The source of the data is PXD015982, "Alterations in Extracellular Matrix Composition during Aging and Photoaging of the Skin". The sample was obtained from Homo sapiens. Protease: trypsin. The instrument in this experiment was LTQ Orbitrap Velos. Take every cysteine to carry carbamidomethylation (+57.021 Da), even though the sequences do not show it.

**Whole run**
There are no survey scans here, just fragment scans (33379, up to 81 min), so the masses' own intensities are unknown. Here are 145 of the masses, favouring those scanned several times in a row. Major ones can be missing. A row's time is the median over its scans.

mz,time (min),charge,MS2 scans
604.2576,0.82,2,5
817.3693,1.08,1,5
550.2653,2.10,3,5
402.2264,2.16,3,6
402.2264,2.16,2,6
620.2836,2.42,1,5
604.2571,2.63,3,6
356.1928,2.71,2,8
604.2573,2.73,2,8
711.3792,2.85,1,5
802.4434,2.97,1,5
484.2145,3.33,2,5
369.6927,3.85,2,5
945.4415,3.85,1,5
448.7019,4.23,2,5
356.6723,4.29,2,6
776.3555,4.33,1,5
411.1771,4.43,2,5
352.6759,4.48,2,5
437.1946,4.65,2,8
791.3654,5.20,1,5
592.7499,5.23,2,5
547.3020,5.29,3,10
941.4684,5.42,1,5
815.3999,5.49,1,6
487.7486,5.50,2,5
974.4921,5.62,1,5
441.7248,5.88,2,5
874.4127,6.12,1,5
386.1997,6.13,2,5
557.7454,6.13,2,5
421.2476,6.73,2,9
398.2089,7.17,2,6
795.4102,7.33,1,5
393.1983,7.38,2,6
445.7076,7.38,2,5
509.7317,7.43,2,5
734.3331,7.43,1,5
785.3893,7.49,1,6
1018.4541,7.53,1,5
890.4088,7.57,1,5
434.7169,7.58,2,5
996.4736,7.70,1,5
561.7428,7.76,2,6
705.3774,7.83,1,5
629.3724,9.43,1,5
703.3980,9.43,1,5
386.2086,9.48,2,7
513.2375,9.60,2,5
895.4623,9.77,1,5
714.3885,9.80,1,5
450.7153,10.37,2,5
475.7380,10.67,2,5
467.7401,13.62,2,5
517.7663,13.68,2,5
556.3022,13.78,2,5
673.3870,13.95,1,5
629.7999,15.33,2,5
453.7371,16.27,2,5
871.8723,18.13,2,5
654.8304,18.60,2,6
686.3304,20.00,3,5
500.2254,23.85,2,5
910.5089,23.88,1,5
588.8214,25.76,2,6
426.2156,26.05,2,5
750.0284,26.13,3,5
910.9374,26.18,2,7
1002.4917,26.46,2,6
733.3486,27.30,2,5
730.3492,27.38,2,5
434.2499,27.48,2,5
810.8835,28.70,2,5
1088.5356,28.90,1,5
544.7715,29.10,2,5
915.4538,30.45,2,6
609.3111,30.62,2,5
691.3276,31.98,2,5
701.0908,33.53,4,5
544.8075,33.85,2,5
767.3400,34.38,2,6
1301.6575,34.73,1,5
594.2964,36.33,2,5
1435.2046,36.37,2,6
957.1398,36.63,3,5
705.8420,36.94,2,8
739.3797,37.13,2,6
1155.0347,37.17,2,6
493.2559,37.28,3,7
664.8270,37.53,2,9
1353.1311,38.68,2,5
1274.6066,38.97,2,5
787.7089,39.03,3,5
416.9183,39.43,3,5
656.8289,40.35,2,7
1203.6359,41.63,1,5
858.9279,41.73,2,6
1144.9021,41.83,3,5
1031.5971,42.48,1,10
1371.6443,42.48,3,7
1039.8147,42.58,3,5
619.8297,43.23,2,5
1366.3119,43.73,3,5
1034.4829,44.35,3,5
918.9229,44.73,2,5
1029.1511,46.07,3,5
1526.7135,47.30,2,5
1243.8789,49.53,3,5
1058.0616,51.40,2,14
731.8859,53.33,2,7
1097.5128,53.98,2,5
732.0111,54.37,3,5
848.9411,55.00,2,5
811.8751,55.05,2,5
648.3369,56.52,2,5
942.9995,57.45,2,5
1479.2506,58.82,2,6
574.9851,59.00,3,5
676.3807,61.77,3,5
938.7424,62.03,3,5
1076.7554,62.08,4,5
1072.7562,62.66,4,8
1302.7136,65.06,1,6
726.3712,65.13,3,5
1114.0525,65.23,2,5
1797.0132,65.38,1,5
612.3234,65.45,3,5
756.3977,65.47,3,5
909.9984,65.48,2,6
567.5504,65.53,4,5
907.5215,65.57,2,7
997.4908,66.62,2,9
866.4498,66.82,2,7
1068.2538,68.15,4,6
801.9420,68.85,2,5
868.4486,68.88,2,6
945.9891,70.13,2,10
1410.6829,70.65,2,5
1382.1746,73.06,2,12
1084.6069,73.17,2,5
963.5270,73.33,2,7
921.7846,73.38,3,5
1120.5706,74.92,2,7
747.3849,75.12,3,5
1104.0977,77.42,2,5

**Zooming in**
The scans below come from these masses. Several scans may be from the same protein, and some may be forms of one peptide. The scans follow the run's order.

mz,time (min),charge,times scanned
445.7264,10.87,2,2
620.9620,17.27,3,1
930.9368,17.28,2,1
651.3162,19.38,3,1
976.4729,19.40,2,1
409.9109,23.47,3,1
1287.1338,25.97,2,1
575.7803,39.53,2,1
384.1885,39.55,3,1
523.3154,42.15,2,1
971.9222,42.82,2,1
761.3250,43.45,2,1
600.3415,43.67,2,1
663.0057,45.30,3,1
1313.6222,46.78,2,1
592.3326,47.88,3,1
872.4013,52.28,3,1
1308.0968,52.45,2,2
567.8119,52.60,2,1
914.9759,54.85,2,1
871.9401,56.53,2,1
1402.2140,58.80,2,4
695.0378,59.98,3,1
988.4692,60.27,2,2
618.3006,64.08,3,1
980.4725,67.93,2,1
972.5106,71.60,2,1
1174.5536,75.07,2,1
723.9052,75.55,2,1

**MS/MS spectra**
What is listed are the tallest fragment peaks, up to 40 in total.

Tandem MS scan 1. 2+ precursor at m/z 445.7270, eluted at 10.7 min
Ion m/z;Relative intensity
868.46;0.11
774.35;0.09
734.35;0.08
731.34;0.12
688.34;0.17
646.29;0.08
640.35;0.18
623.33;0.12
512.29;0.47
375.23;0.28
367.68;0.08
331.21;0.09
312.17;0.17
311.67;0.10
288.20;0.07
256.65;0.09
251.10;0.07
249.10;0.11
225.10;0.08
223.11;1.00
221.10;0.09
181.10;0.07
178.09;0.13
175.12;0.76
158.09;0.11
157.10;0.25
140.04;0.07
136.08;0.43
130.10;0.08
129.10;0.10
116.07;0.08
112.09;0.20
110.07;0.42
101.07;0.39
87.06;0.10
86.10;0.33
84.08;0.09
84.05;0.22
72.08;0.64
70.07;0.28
Peptide call: SYQHSLR
Confidence: 99%
From: Laminin subunit gamma-2 (LAMC2, Q13753)
Annotation: 175.12: y(1)+, 288.20: y(2)+, 375.23: y(3)+, 512.29: y(4)+, 256.65: y(4)++, 640.35: y(5)+, 251.10: b(2)+, 158.09: y(1)-NH3+, 623.33: y(5)-NH3+, 311.67: y(5)-H2O++, 312.17: y(5)-NH3++, 223.11: a(2)+, 225.10: int HS, 84.05: immonium Q-NH3, 86.10: immonium L/I, 101.07: immonium Q, 110.07: immonium H, 112.09: immonium R-NH3, 136.08: immonium Y

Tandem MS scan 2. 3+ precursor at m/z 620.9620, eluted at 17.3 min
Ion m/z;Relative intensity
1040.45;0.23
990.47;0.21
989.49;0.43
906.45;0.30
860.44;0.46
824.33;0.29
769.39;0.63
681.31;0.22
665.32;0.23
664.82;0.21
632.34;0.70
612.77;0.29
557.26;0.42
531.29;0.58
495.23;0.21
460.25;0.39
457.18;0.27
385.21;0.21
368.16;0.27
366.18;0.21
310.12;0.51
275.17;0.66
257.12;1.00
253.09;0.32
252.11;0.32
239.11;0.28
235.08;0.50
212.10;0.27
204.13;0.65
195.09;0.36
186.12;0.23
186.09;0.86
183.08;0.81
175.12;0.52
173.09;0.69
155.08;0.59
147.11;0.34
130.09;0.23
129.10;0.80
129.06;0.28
Peptide call: EAGQFGHDIHHTAGQAGK
Confidence: 99%
From: Suprabasin (SBSN, Q6UWP8)
Annotation: 147.11: y(1)+, 204.13: y(2)+, 275.17: y(3)+, 460.25: y(5)+, 531.29: y(6)+, 632.34: y(7)+, 769.39: y(8)+, 906.45: y(9)+, 664.82: y(13)++, 129.10: y(1)-H2O+, 130.09: y(1)-NH3+, 186.12: y(2)-H2O+, 183.08: b(2)-H2O+, 368.16: b(4)-H2O+, 824.33: b(8)-H2O+, 173.09: a(2)+, 129.06: int AG, 186.09: int GQ, 195.09: int GH, 239.11: int HT, 253.09: int HD, 257.12: int AGQ, 310.12: int GHD, 366.18: int HDI, 457.18: int FGHD, 665.32: y(13)++ 13C

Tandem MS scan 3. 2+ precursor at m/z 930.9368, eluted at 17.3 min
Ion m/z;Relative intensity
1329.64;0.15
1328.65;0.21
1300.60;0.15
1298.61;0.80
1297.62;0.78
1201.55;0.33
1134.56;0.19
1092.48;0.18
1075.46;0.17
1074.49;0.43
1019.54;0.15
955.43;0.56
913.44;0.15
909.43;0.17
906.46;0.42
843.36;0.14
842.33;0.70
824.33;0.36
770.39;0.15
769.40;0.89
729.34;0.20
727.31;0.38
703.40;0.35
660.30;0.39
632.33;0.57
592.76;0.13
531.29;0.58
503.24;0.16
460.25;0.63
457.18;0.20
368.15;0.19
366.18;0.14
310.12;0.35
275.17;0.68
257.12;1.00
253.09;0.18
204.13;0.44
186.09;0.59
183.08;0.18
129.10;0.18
The same neutral mass as scan 2, at another charge and at about the same time. The peaks in common include scan 2's y(2)+, y(3)+, y(5)+, y(6)+, y(7)+, y(8)+ and y(9)+.
Peptide call: EAGQFGHDIHHTAGQAGK
Confidence: 99%
From: Suprabasin (SBSN, Q6UWP8)
Annotation: 204.13: y(2)+, 275.17: y(3)+, 460.25: y(5)+, 531.29: y(6)+, 632.33: y(7)+, 769.40: y(8)+, 906.46: y(9)+, 1019.54: y(10)+, 1134.56: y(11)+, 1328.65: y(13)+, 727.31: b(7)+, 842.33: b(8)+, 955.43: b(9)+, 1092.48: b(10)+, 129.10: y(1)-H2O+, 183.08: b(2)-H2O+, 368.15: b(4)-H2O+, 824.33: b(8)-H2O+, 1074.49: b(10)-H2O+, 1075.46: b(10)-NH3+, 186.09: int GQ, 253.09: int HD, 257.12: int AGQ, 310.12: int GHD, 366.18: int HDI, 457.18: int FGHD, 503.24: int HDIH

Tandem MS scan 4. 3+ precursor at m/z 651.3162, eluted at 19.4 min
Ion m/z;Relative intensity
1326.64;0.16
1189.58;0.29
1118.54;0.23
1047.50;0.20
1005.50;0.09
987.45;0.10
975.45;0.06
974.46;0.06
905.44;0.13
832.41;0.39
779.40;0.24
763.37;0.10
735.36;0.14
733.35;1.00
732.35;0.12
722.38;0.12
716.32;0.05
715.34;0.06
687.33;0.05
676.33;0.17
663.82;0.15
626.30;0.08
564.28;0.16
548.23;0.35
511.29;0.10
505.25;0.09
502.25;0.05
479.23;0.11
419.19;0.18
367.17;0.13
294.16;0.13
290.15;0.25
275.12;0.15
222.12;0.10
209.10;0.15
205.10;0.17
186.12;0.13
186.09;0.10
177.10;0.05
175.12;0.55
Peptide call: FGQGVHHAASQVGKEEDR
Confidence: 99%
From: Suprabasin (SBSN, Q6UWP8)
Annotation: 175.12: y(1)+, 290.15: y(2)+, 419.19: y(3)+, 548.23: y(4)+, 676.33: y(5)+, 733.35: y(6)+, 367.17: y(6)++, 832.41: y(7)+, 1047.50: y(9)+, 1118.54: y(10)+, 1189.58: y(11)+, 1326.64: y(12)+, 663.82: y(12)++, 732.35: y(13)++, 205.10: b(2)+, 626.30: b(6)+, 763.37: b(7)+, 905.44: b(9)+, 715.34: y(6)-H2O+, 716.32: y(6)-NH3+, 974.46: b(10)-H2O+, 975.45: b(10)-NH3+, 177.10: a(2)+, 186.09: int GQ, 186.12: int GK, 209.10: int HA, 275.12: int HH, 294.16: int GVH

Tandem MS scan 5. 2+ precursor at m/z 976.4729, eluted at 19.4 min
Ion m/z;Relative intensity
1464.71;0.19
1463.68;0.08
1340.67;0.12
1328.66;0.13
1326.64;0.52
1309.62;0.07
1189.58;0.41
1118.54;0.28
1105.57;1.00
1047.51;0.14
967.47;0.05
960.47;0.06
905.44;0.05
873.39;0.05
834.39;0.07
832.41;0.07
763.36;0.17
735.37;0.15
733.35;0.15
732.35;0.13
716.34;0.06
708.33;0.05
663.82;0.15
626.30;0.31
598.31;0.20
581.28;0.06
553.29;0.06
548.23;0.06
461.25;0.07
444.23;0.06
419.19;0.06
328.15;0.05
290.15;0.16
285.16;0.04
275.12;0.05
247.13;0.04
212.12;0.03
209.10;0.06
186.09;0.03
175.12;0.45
The same neutral mass as scan 4, at another charge and at about the same time. Recurring here: that scan's y(6)+, y(7)+, y(9)+, y(10)+, y(11)+, y(12)+, y(12)++ and y(13)++.
Peptide call: FGQGVHHAASQVGKEEDR
Confidence: 99%
From: Suprabasin (SBSN, Q6UWP8)
Annotation: 175.12: y(1)+, 290.15: y(2)+, 419.19: y(3)+, 548.23: y(4)+, 733.35: y(6)+, 832.41: y(7)+, 960.47: y(8)+, 1047.51: y(9)+, 1118.54: y(10)+, 1189.58: y(11)+, 1326.64: y(12)+, 663.82: y(12)++, 1463.68: y(13)+, 732.35: y(13)++, 626.30: b(6)+, 763.36: b(7)+, 834.39: b(8)+, 905.44: b(9)+, 1309.62: y(12)-NH3+, 598.31: a(6)+, 735.37: a(7)+, 967.47: prec-H2O++, 186.09: int GQ, 209.10: int HA, 247.13: int HH-CO, 275.12: int HH

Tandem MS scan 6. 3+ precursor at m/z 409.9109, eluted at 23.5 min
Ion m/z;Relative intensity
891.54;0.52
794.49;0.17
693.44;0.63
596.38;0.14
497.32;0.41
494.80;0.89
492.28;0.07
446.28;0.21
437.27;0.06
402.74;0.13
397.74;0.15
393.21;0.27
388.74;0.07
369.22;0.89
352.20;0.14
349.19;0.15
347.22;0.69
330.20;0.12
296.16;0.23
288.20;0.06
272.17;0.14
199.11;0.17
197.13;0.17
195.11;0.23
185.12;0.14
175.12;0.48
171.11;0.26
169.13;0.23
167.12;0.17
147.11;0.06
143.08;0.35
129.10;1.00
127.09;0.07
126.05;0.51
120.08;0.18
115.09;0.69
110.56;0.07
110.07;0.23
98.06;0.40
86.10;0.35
Peptide call: AAPPPTPVKPPR
Confidence: 99%
From: Caveolae-associated protein 3 (CAVIN3, Q969G5)
Annotation: 175.12: y(1)+, 272.17: y(2)+, 369.22: y(3)+, 185.12: y(3)++, 497.32: y(4)+, 596.38: y(5)+, 693.44: y(6)+, 347.22: y(6)++, 794.49: y(7)+, 397.74: y(7)++, 891.54: y(8)+, 446.28: y(8)++, 494.80: y(9)++, 330.20: y(9)+++, 143.08: b(2)+, 352.20: y(3)-NH3+, 388.74: y(7)-H2O++, 437.27: y(8)-H2O++, 115.09: a(2)+, 167.12: int PP-CO, 169.13: int PV-CO, 171.11: int PT-CO, 195.11: int PP, 197.13: int PV, 199.11: int PT, 296.16: int PPT, 393.21: int PPPT, 492.28: int PPTPV

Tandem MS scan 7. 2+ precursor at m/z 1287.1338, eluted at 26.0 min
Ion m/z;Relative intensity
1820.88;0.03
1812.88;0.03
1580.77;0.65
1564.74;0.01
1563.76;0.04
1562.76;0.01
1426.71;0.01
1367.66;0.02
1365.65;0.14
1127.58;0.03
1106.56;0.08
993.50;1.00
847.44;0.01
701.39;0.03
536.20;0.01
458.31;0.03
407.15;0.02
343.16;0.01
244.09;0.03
Peptide call: not identified

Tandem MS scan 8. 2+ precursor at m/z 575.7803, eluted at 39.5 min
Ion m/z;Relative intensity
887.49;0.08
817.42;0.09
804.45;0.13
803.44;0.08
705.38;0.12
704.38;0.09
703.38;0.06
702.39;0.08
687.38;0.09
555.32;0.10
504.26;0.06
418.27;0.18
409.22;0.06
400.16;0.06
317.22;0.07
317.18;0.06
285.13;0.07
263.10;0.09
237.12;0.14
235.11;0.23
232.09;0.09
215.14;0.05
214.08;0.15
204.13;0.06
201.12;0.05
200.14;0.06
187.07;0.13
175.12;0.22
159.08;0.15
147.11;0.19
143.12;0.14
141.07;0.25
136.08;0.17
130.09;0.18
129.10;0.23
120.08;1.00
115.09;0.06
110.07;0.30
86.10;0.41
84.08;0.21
Peptide call: ADFDFHTGLK
Confidence: 99%
From: Isoform 3 of Dystonin (DST, Q03001-3)
Annotation: 147.11: y(1)+, 317.22: y(3)+, 418.27: y(4)+, 555.32: y(5)+, 702.39: y(6)+, 817.42: y(7)+, 409.22: y(7)++, 187.07: b(2)+, 129.10: y(1)-H2O+, 130.09: y(1)-NH3+, 159.08: a(2)+, 235.11: int DF-CO, 263.10: int DF, 285.13: int FH, 400.16: int DFH, 84.08: immonium K-NH3, 86.10: immonium L/I, 110.07: immonium H, 120.08: immonium F

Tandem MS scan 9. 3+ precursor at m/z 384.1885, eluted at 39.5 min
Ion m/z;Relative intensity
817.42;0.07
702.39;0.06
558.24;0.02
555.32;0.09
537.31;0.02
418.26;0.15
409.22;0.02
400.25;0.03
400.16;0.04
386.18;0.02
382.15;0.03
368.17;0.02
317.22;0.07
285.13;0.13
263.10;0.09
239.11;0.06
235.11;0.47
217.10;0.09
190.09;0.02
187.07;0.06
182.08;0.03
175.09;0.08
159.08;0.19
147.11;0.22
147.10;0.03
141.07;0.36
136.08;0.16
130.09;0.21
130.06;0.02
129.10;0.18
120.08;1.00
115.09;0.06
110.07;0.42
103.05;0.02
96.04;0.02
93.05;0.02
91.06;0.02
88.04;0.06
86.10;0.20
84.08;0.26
Same neutral mass as scan 8, at another charge and at about the same time. Shared peaks include that scan's b(2)+, y(1)+, y(3)+, y(4)+, y(5)+, y(6)+, y(7)+ and y(7)++.
Peptide call: ADFDFHTGLK
Confidence: 99%
From: Isoform 3 of Dystonin (DST, Q03001-3)
Annotation: 147.11: y(1)+, 317.22: y(3)+, 418.26: y(4)+, 555.32: y(5)+, 702.39: y(6)+, 817.42: y(7)+, 409.22: y(7)++, 187.07: b(2)+, 129.10: y(1)-H2O+, 130.09: y(1)-NH3+, 400.25: y(4)-H2O+, 537.31: y(5)-H2O+, 159.08: a(2)+, 235.11: int DF-CO, 239.11: int HT, 263.10: int DF, 285.13: int FH, 368.17: int FHT-H2O, 386.18: int FHT, 400.16: int DFH, 84.08: immonium K-NH3, 86.10: immonium L/I, 88.04: immonium D, 110.07: immonium H, 120.08: immonium F

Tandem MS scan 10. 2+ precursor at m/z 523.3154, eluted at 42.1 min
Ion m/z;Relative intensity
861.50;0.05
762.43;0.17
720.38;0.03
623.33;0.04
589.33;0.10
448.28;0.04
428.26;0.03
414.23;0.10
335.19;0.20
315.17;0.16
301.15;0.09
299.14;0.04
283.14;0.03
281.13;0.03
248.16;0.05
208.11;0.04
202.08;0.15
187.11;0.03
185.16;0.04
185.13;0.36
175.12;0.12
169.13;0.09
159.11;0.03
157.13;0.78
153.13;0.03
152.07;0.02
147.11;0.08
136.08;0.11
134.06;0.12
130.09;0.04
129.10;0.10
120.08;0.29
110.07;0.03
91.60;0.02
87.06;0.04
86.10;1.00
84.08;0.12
Peptide call: ALVSNLISTK
Confidence: 99%
From: Nesprin-2 (SYNE2, Q8WXH0)
Annotation: 147.11: y(1)+, 248.16: y(2)+, 335.19: y(3)+, 448.28: y(4)+, 762.43: y(7)+, 861.50: y(8)+, 185.13: b(2)+, 129.10: y(1)-H2O+, 130.09: y(1)-NH3+, 157.13: a(2)+, 159.11: int VS-CO, 187.11: int VS, 202.08: int SN, 283.14: int VSN-H2O, 301.15: int VSN, 315.17: int SNL, 414.23: int LVSN, 84.08: immonium K-NH3, 86.10: immonium L/I, 87.06: immonium N

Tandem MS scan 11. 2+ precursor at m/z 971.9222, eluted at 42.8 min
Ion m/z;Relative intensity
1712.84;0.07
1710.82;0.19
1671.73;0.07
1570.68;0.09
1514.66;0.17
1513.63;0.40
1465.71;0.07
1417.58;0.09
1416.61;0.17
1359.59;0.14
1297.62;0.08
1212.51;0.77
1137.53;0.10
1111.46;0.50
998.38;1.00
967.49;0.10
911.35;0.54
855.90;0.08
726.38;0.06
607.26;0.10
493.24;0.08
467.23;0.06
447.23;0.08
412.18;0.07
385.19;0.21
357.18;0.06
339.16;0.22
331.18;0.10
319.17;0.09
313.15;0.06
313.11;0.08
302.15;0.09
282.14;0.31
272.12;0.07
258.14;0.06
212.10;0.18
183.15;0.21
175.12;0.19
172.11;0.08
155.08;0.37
Peptide call: DGVTGPGFTLSGSCCQGSR
Confidence: 99%
From: Ly6/PLAUR domain-containing protein 3 (LYPD3, O95274)
Annotation: 175.12: y(1)+, 319.17: y(3)+, 447.23: y(4)+, 607.26: y(5)+, 911.35: y(8)+, 998.38: y(9)+, 1111.46: y(10)+, 1212.51: y(11)+, 1359.59: y(12)+, 1416.61: y(13)+, 1513.63: y(14)+, 1570.68: y(15)+, 1671.73: y(16)+, 272.12: b(3)+, 302.15: y(3)-NH3+, 412.18: b(5)-H2O+, 155.08: int GP, 212.10: int GPG, 258.14: int GVT, 313.15: int TGPG

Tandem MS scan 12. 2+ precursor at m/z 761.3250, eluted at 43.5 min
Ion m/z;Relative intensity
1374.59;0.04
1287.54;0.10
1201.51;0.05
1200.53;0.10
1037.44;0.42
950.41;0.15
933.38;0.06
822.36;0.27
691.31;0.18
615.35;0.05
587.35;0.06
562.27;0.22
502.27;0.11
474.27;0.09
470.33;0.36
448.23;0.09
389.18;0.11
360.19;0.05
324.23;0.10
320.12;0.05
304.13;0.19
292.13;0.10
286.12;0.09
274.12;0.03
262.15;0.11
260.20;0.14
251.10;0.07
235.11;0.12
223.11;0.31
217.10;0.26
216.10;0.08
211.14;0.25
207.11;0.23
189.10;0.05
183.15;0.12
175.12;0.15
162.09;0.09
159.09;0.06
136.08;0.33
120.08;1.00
Peptide call: FSSYSQMENWSR
Confidence: 99%
From: Plakophilin-1 (PKP1, Q13835)
Annotation: 175.12: y(1)+, 262.15: y(2)+, 448.23: y(3)+, 562.27: y(4)+, 691.31: y(5)+, 822.36: y(6)+, 950.41: y(7)+, 1037.44: y(8)+, 1287.54: y(10)+, 1374.59: y(11)+, 235.11: b(2)+, 933.38: y(7)-NH3+, 217.10: b(2)-H2O+, 304.13: b(3)-H2O+, 207.11: a(2)+, 216.10: int SQ, 223.11: int SY-CO, 251.10: int SY, 274.12: int WS, 120.08: immonium F, 136.08: immonium Y, 159.09: immonium W

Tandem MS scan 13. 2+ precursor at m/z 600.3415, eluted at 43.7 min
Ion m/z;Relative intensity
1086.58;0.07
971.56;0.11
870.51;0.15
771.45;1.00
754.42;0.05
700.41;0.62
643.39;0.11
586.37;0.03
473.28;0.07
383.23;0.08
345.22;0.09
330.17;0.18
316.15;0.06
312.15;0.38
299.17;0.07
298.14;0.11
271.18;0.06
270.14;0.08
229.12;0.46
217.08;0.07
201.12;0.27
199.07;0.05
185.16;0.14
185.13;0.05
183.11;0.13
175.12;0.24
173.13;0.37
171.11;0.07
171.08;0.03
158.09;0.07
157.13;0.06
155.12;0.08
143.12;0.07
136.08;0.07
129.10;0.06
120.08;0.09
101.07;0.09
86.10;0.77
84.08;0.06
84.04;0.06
Peptide call: LDTVAGGLQGLR
Confidence: 99%
From: EMILIN-1 (EMILIN1, Q9Y6C2)
Annotation: 175.12: y(1)+, 345.22: y(3)+, 473.28: y(4)+, 586.37: y(5)+, 643.39: y(6)+, 700.41: y(7)+, 771.45: y(8)+, 870.51: y(9)+, 971.56: y(10)+, 1086.58: y(11)+, 229.12: b(2)+, 330.17: b(3)+, 158.09: y(1)-NH3+, 271.18: y(2)-NH3+, 754.42: y(8)-NH3+, 312.15: b(3)-H2O+, 201.12: a(2)+, 143.12: int VA-CO, 171.11: int VA, 199.07: int DT-H2O, 217.08: int DT, 298.14: int DTV-H2O, 299.17: int GLQ, 316.15: int DTV, 84.04: immonium Q-NH3, 86.10: immonium L/I, 101.07: immonium Q

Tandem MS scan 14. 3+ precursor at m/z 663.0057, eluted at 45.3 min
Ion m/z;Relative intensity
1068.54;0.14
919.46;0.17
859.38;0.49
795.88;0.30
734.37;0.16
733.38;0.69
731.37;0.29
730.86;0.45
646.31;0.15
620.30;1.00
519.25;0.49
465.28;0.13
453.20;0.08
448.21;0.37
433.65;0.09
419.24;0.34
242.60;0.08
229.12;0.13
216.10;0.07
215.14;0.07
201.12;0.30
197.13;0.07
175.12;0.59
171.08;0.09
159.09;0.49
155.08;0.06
Peptide call: KDLHSPVAGYWLTASGER
Confidence: 90%
From: Isoform 3 of Dystonin (DST, Q03001-3)
Annotation: 175.12: y(1)+, 448.21: y(4)+, 519.25: y(5)+, 620.30: y(6)+, 733.38: y(7)+, 919.46: y(8)+, 1068.54: b(10)+, 216.10: y(4)-NH3++, 646.31: y(12)-H2O++, 197.13: int PV, 201.12: int DL-CO, 215.14: int LT, 229.12: int DL, 453.20: int DLHS, 159.09: immonium W

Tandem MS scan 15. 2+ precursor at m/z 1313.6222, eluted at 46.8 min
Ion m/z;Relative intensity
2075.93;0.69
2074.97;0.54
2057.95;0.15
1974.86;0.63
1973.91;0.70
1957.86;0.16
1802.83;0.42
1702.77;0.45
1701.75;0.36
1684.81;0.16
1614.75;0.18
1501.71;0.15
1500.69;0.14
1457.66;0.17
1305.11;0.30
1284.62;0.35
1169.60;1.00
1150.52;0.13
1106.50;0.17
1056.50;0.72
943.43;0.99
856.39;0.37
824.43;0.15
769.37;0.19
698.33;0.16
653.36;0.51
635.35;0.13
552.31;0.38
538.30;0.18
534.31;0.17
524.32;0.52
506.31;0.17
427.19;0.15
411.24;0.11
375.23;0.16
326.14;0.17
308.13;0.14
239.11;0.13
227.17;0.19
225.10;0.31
Peptide call: LLTSHTGNTSNSEDILSSACYTVR
Confidence: 99%
From: Plakophilin-1 (PKP1, Q13835)
Annotation: 375.23: y(3)+, 538.30: y(4)+, 698.33: y(5)+, 769.37: y(6)+, 856.39: y(7)+, 943.43: y(8)+, 1056.50: y(9)+, 1169.60: y(10)+, 1284.62: y(11)+, 1500.69: y(13)+, 1614.75: y(14)+, 1701.75: y(15)+, 1802.83: y(16)+, 1973.91: y(18)+, 2074.97: y(19)+, 1106.50: y(20)++, 227.17: b(2)+, 552.31: b(5)+, 653.36: b(6)+, 824.43: b(8)+, 1457.66: b(14)+, 2057.95: y(19)-NH3+, 534.31: b(5)-H2O+, 635.35: b(6)-H2O+, 524.32: a(5)+, 1305.11: prec-NH3++, 225.10: int SH, 239.11: int HT, 308.13: int TSH-H2O, 326.14: int TSH, 427.19: int TSHT, 1501.71: y(13)+ 13C

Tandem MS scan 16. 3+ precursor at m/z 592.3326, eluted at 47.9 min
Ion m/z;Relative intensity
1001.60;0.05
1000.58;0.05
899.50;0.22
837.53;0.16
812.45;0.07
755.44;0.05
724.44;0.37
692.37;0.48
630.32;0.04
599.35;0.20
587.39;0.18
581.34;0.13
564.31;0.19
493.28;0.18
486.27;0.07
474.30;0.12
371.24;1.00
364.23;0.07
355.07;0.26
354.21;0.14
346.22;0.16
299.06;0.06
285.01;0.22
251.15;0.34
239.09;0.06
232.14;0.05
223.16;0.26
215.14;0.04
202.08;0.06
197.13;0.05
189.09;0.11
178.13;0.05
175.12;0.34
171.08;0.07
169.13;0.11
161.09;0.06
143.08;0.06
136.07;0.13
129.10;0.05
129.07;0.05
Peptide call: HILEAQIASGGVIDPVR
Confidence: 99%
From: Isoform 3 of Dystonin (DST, Q03001-3)
Annotation: 175.12: y(1)+, 371.24: y(3)+, 486.27: y(4)+, 599.35: y(5)+, 755.44: y(7)+, 812.45: y(8)+, 899.50: y(9)+, 251.15: b(2)+, 364.23: b(3)+, 493.28: b(4)+, 564.31: b(5)+, 692.37: b(6)+, 354.21: y(3)-NH3+, 581.34: y(5)-H2O+, 346.22: b(3)-H2O+, 223.16: a(2)+, 169.13: int PV-CO, 197.13: int PV, 202.08: int SGG

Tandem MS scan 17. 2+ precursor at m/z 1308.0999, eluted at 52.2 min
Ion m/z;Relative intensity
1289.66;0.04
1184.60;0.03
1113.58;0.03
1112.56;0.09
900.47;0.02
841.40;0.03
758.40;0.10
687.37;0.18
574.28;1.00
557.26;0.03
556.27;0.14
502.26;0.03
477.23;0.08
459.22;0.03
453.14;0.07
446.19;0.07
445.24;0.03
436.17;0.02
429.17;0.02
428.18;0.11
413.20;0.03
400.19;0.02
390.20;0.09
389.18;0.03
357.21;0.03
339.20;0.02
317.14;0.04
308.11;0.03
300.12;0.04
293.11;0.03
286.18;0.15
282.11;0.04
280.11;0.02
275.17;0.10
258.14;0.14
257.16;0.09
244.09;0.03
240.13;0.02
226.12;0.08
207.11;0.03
Peptide call: TALAYECFQDQDNSTLALPSDQK
Confidence: 90%
From: Plakophilin-1 (PKP1, Q13835)
Annotation: 275.17: y(2)+, 390.20: y(3)+, 477.23: y(4)+, 574.28: y(5)+, 687.37: y(6)+, 758.40: y(7)+, 286.18: b(3)+, 357.21: b(4)+, 257.16: y(2)-H2O+, 258.14: y(2)-NH3+, 459.22: y(4)-H2O+, 556.27: y(5)-H2O+, 557.26: y(5)-NH3+, 339.20: b(4)-H2O+, 502.26: b(5)-H2O+, 244.09: int QD, 280.11: int CF-CO, 282.11: int PSD-H2O, 293.11: int YE, 300.12: int PSD, 308.11: int CF, 428.18: int PSDQ, 436.17: int CFQ, 453.14: int YEC

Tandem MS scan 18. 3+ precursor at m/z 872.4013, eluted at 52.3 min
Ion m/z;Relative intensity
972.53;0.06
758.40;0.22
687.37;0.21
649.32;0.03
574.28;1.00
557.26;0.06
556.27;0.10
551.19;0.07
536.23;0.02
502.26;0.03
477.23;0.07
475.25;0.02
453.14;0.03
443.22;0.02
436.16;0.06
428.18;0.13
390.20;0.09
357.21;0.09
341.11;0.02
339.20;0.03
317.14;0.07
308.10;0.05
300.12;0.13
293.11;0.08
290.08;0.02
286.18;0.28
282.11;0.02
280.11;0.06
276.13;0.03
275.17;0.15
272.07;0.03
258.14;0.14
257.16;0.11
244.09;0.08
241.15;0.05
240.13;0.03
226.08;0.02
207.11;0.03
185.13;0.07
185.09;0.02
The same neutral mass as scan 17, at another charge and at about the same time. Recurring here: that scan's b(3)+, b(4)+, y(2)+, y(3)+, y(4)+, y(5)+, y(6)+ and y(7)+.
Peptide call: TALAYECFQDQDNSTLALPSDQK
Confidence: 90%
From: Plakophilin-1 (PKP1, Q13835)
Annotation: 275.17: y(2)+, 390.20: y(3)+, 477.23: y(4)+, 574.28: y(5)+, 687.37: y(6)+, 758.40: y(7)+, 972.53: y(9)+, 286.18: b(3)+, 357.21: b(4)+, 649.32: b(6)+, 257.16: y(2)-H2O+, 258.14: y(2)-NH3+, 556.27: y(5)-H2O+, 557.26: y(5)-NH3+, 339.20: b(4)-H2O+, 502.26: b(5)-H2O+, 185.09: int PS, 185.13: int AL, 244.09: int QD, 272.07: int EC-H2O, 276.13: int FQ, 280.11: int CF-CO, 282.11: int PSD-H2O, 290.08: int EC, 293.11: int YE, 300.12: int PSD, 308.10: int CF, 428.18: int PSDQ, 436.16: int CFQ, 453.14: int YEC, 551.19: int CFQD

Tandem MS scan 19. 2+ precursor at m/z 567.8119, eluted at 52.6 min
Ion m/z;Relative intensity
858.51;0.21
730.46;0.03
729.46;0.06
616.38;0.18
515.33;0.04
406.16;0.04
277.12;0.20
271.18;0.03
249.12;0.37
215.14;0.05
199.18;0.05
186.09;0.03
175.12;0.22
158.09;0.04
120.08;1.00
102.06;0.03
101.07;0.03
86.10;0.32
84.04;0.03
Peptide call: FEELTNLIR
Confidence: 99%
From: Eukaryotic translation initiation factor 3 subunit C-like protein (EIF3CL, B5ME19) (or a close relative)
Annotation: 175.12: y(1)+, 515.33: y(4)+, 616.38: y(5)+, 729.46: y(6)+, 858.51: y(7)+, 277.12: b(2)+, 406.16: b(3)+, 158.09: y(1)-NH3+, 271.18: y(2)-NH3+, 249.12: a(2)+, 215.14: int LT, 84.04: immonium E-H2O, 86.10: immonium L/I, 102.06: immonium E, 120.08: immonium F

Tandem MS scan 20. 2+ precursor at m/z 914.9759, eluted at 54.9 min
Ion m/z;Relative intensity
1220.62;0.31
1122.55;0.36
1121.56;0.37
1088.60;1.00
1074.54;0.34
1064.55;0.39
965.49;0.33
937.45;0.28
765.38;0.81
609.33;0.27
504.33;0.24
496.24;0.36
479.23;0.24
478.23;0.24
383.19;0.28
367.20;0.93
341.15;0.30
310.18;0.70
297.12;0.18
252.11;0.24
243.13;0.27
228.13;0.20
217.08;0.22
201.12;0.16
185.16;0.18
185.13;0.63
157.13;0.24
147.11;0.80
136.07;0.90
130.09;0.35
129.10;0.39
Peptide call: LASELNHVQEVLEGYK
Confidence: 99%
From: Keratin, type II cuticular Hb6 (KRT86, O43790) (or a close relative)
Annotation: 147.11: y(1)+, 310.18: y(2)+, 367.20: y(3)+, 496.24: y(4)+, 609.33: y(5)+, 965.49: y(8)+, 1064.55: y(9)+, 185.13: b(2)+, 765.38: b(7)+, 1121.56: b(10)+, 1220.62: b(11)+, 129.10: y(1)-H2O+, 130.09: y(1)-NH3+, 478.23: y(4)-H2O+, 383.19: b(4)-H2O+, 157.13: a(2)+, 217.08: int SE, 228.13: int LN, 243.13: int EL, 252.11: int NH, 136.07: immonium Y

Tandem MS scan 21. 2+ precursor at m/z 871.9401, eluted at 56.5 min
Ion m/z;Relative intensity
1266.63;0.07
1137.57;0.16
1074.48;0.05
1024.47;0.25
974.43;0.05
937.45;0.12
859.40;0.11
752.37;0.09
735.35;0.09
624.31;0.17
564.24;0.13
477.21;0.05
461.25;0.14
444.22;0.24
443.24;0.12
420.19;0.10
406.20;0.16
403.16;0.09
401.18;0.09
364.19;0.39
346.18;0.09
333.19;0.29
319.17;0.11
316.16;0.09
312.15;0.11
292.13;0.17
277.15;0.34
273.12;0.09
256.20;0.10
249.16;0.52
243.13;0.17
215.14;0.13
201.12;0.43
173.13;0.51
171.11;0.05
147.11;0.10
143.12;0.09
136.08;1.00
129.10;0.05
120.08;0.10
Peptide call: SIYLELSGQQYQWK
Confidence: 99%
From: Isoform 3 of Dystonin (DST, Q03001-3)
Annotation: 147.11: y(1)+, 333.19: y(2)+, 461.25: y(3)+, 624.31: y(4)+, 752.37: y(5)+, 937.45: y(7)+, 1024.47: y(8)+, 1137.57: y(9)+, 1266.63: y(10)+, 201.12: b(2)+, 364.19: b(3)+, 129.10: y(1)-H2O+, 316.16: y(2)-NH3+, 443.24: y(3)-H2O+, 444.22: y(3)-NH3+, 735.35: y(5)-NH3+, 346.18: b(3)-H2O+, 173.13: a(2)+, 215.14: int LE-CO, 243.13: int LE, 249.16: int IY-CO, 273.12: int SGQ, 277.15: int IY, 292.13: int QY, 401.18: int SGQQ, 406.20: int YLE, 420.19: int QQY, 477.21: int GQQY, 136.08: immonium Y

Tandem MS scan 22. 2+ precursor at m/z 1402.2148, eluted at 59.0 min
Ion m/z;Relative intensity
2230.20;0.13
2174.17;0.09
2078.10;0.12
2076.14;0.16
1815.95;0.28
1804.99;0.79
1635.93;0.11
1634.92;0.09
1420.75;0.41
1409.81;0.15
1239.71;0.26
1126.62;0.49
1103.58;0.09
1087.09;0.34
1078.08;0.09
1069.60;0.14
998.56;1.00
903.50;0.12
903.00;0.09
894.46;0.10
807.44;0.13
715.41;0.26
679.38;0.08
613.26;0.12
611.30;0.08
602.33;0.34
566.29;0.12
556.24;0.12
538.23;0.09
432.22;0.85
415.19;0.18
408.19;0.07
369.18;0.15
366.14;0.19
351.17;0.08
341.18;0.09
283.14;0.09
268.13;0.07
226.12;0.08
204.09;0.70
Peptide call: unknown

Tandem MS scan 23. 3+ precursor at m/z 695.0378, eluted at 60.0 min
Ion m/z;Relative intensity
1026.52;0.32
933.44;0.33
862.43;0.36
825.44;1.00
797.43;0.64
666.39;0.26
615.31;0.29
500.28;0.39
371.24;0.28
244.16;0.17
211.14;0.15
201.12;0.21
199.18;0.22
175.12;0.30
Peptide call: KPVNVQMLFSNPLDEPVR
Confidence: 90%
From: Protein-glutamine gamma-glutamyltransferase E (TGM3, Q08188)
Annotation: 175.12: y(1)+, 371.24: y(3)+, 500.28: y(4)+, 615.31: y(5)+, 825.44: y(7)+, 1026.52: y(9)+, 666.39: b(6)+, 797.43: b(7)+

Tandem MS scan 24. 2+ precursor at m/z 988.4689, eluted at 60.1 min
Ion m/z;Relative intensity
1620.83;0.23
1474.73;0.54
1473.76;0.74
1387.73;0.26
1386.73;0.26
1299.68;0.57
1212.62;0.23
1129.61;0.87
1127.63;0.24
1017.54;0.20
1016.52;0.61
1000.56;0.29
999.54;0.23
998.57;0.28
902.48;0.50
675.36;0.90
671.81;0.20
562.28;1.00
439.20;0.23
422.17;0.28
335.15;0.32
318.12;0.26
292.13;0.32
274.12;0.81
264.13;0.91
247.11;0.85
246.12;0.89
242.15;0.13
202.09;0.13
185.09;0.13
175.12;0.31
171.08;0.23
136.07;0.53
Peptide call: QYFSSSM(ox)LNNIINLCR
Confidence: 99%
From: Plakophilin-1 (PKP1, Q13835)
Annotation: 175.12: y(1)+, 335.15: y(2)+, 562.28: y(4)+, 675.36: y(5)+, 902.48: y(7)+, 1016.52: y(8)+, 1129.61: y(9)+, 292.13: b(2)+, 439.20: b(3)+, 318.12: y(2)-NH3+, 1299.68: y(11)-CH4SO+, 274.12: b(2)-H2O+, 422.17: b(3)-NH3+, 264.13: a(2)+, 136.07: immonium Y

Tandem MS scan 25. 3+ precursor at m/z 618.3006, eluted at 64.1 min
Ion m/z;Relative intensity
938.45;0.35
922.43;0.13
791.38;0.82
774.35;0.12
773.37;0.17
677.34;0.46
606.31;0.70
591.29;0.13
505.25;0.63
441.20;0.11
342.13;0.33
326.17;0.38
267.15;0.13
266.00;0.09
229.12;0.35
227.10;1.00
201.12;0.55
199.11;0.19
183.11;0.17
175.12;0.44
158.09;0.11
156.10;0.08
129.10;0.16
Peptide call: EVVDPEVFFNATGCLR
Confidence: 90%
From: Plakophilin-1 (PKP1, Q13835)
Annotation: 175.12: y(1)+, 505.25: y(4)+, 606.31: y(5)+, 677.34: y(6)+, 791.38: y(7)+, 938.45: y(8)+, 229.12: b(2)+, 158.09: y(1)-NH3+, 773.37: y(7)-H2O+, 774.35: y(7)-NH3+, 201.12: a(2)+, 199.11: int PE-CO, 227.10: int PE, 326.17: int PEV, 342.13: int DPE, 441.20: int VDPE

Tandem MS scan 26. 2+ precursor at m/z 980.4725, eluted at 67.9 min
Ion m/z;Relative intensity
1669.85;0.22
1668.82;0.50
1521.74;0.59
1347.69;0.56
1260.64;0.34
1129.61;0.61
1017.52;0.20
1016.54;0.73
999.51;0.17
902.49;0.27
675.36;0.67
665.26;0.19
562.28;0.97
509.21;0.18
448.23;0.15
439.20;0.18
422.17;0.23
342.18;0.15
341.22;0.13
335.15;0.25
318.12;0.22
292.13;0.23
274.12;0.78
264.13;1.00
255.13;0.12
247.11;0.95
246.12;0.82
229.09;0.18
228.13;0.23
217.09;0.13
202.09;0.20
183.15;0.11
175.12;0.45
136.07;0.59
Against scan 24, this peptide measures about 15.99 Da lighter. Recurring here: scan 24's b(3)+, y(1)+, y(2)+, y(4)+, y(5)+, y(7)+, y(8)+ and y(9)+.
Peptide call: QYFSSSMLNNIINLCR
Confidence: 99%
From: Plakophilin-1 (PKP1, Q13835)
Annotation: 175.12: y(1)+, 335.15: y(2)+, 448.23: y(3)+, 562.28: y(4)+, 675.36: y(5)+, 902.49: y(7)+, 1016.54: y(8)+, 1129.61: y(9)+, 1260.64: y(10)+, 1347.69: y(11)+, 1521.74: y(13)+, 1668.82: y(14)+, 292.13: b(2)+, 439.20: b(3)+, 318.12: y(2)-NH3+, 999.51: y(8)-NH3+, 274.12: b(2)-H2O+, 422.17: b(3)-NH3+, 509.21: b(4)-NH3+, 264.13: a(2)+, 228.13: int LN, 229.09: int NN, 341.22: int NII, 342.18: int LNN, 136.07: immonium Y

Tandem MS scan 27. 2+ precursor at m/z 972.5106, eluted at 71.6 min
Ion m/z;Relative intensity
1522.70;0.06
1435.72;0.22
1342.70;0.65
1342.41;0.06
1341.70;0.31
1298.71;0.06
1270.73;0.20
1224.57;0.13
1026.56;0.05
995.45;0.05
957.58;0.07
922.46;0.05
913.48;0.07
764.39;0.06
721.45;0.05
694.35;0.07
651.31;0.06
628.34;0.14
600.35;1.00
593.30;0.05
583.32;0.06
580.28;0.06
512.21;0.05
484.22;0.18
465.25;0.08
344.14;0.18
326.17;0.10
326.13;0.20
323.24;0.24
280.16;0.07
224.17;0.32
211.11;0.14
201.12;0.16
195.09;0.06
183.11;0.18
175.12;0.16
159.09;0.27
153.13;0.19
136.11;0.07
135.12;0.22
Peptide call: not identified

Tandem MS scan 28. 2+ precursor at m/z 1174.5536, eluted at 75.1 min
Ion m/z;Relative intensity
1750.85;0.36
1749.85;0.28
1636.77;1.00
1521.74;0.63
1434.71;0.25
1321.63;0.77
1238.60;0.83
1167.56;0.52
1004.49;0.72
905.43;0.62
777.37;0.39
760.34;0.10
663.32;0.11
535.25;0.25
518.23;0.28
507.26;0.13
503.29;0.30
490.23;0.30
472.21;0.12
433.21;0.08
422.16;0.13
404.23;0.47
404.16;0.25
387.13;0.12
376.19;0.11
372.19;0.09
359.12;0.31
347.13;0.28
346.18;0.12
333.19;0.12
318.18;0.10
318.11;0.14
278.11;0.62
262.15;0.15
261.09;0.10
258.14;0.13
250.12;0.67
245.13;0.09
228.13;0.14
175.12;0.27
Peptide call: NYSGLIDSLM(ox)AYVQNCVAASR
Confidence: 99%
From: Plakophilin-1 (PKP1, Q13835)
Annotation: 175.12: y(1)+, 262.15: y(2)+, 333.19: y(3)+, 404.23: y(4)+, 503.29: y(5)+, 663.32: y(6)+, 777.37: y(7)+, 905.43: y(8)+, 1004.49: y(9)+, 1167.56: y(10)+, 1238.60: y(11)+, 278.11: b(2)+, 422.16: b(4)+, 535.25: b(5)+, 245.13: y(2)-NH3+, 760.34: y(7)-NH3+, 1321.63: y(12)-CH4SO+, 1434.71: y(13)-CH4SO+, 1521.74: y(14)-CH4SO+, 1636.77: y(15)-CH4SO+, 1749.85: y(16)-CH4SO+, 261.09: b(2)-NH3+, 347.13: b(3)-H2O+, 404.16: b(4)-H2O+, 518.23: b(5)-NH3+, 250.12: a(2)+, 507.26: a(5)+, 228.13: int VQ, 258.14: int SGL, 1750.85: y(16)-CH4SO+ 13C

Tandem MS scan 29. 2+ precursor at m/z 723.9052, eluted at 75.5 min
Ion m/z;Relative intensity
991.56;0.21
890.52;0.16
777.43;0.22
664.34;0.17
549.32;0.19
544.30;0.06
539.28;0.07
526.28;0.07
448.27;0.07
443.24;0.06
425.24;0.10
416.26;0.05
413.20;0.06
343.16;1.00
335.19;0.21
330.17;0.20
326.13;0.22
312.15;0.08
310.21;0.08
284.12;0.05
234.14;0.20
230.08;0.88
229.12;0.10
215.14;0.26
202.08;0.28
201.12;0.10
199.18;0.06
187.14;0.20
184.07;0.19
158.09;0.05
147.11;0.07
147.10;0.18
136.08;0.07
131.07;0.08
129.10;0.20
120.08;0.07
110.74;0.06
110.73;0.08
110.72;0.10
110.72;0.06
Peptide call: NDLLTILDTLTSK
Confidence: 99%
From: Laminin subunit beta-4 (LAMB4, A4D0S4)
Annotation: 147.11: y(1)+, 234.14: y(2)+, 335.19: y(3)+, 448.27: y(4)+, 549.32: y(5)+, 664.34: y(6)+, 777.43: y(7)+, 890.52: y(8)+, 991.56: y(9)+, 230.08: b(2)+, 343.16: b(3)+, 129.10: y(1)-H2O+, 326.13: b(3)-NH3+, 539.28: b(5)-H2O+, 202.08: a(2)+, 187.14: int LT-CO, 201.12: int DL-CO, 215.14: int LT, 229.12: int DL, 312.15: int LDT-H2O, 330.17: int LDT

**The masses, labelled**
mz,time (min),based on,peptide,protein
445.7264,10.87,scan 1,SYQHSLR,LAMC2
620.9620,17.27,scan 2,EAGQFGHDIHHTAGQAGK,SBSN
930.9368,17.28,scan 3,EAGQFGHDIHHTAGQAGK,SBSN
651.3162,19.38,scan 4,FGQGVHHAASQVGKEEDR,SBSN
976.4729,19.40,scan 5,FGQGVHHAASQVGKEEDR,SBSN
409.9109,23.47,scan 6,AAPPPTPVKPPR,CAVIN3
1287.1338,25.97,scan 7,no label,-
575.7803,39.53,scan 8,ADFDFHTGLK,DST
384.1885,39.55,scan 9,ADFDFHTGLK,DST
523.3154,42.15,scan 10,ALVSNLISTK,SYNE2
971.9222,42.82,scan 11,DGVTGPGFTLSGSCCQGSR,LYPD3
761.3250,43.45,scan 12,FSSYSQMENWSR,PKP1
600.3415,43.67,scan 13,LDTVAGGLQGLR,EMILIN1
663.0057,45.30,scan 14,KDLHSPVAGYWLTASGER,DST
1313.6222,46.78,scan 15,LLTSHTGNTSNSEDILSSACYTVR,PKP1
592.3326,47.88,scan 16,HILEAQIASGGVIDPVR,DST
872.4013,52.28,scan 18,TALAYECFQDQDNSTLALPSDQK,PKP1
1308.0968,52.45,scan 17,TALAYECFQDQDNSTLALPSDQK,PKP1
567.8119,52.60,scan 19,FEELTNLIR,EIF3CL (or a close relative)
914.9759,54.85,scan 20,LASELNHVQEVLEGYK,KRT86 (or a close relative)
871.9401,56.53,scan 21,SIYLELSGQQYQWK,DST
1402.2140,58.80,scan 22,no label,-
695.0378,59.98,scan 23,KPVNVQMLFSNPLDEPVR,TGM3
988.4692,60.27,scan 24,QYFSSSM(ox)LNNIINLCR,PKP1
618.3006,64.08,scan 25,EVVDPEVFFNATGCLR,PKP1
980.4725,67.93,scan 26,QYFSSSMLNNIINLCR,PKP1
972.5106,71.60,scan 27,no label,-
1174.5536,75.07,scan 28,NYSGLIDSLM(ox)AYVQNCVAASR,PKP1
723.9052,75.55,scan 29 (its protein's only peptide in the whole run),NDLLTILDTLTSK,LAMB4 (rests on one peptide)

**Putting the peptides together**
- Scans 2, 3, 4 and 5: 2 peptides of Suprabasin (SBSN, Q6UWP8). These scans cover residues 386-403 and 418-435 of its 590 residues.
- Scans 8, 9, 14, 16 and 21: 4 peptides of Isoform 3 of Dystonin (DST, Q03001-3). These scans cover residues 2243-2259, 2364-2377, 2442-2459 and 2621-2630 of its 2649 residues.
- Scans 12, 15, 17, 18, 24, 25, 26 and 28: 6 peptides of Plakophilin-1 (PKP1, Q13835). These scans cover residues 8-30, 117-128, 396-411, 446-466, 643-666 and 678-693 of its 747 residues.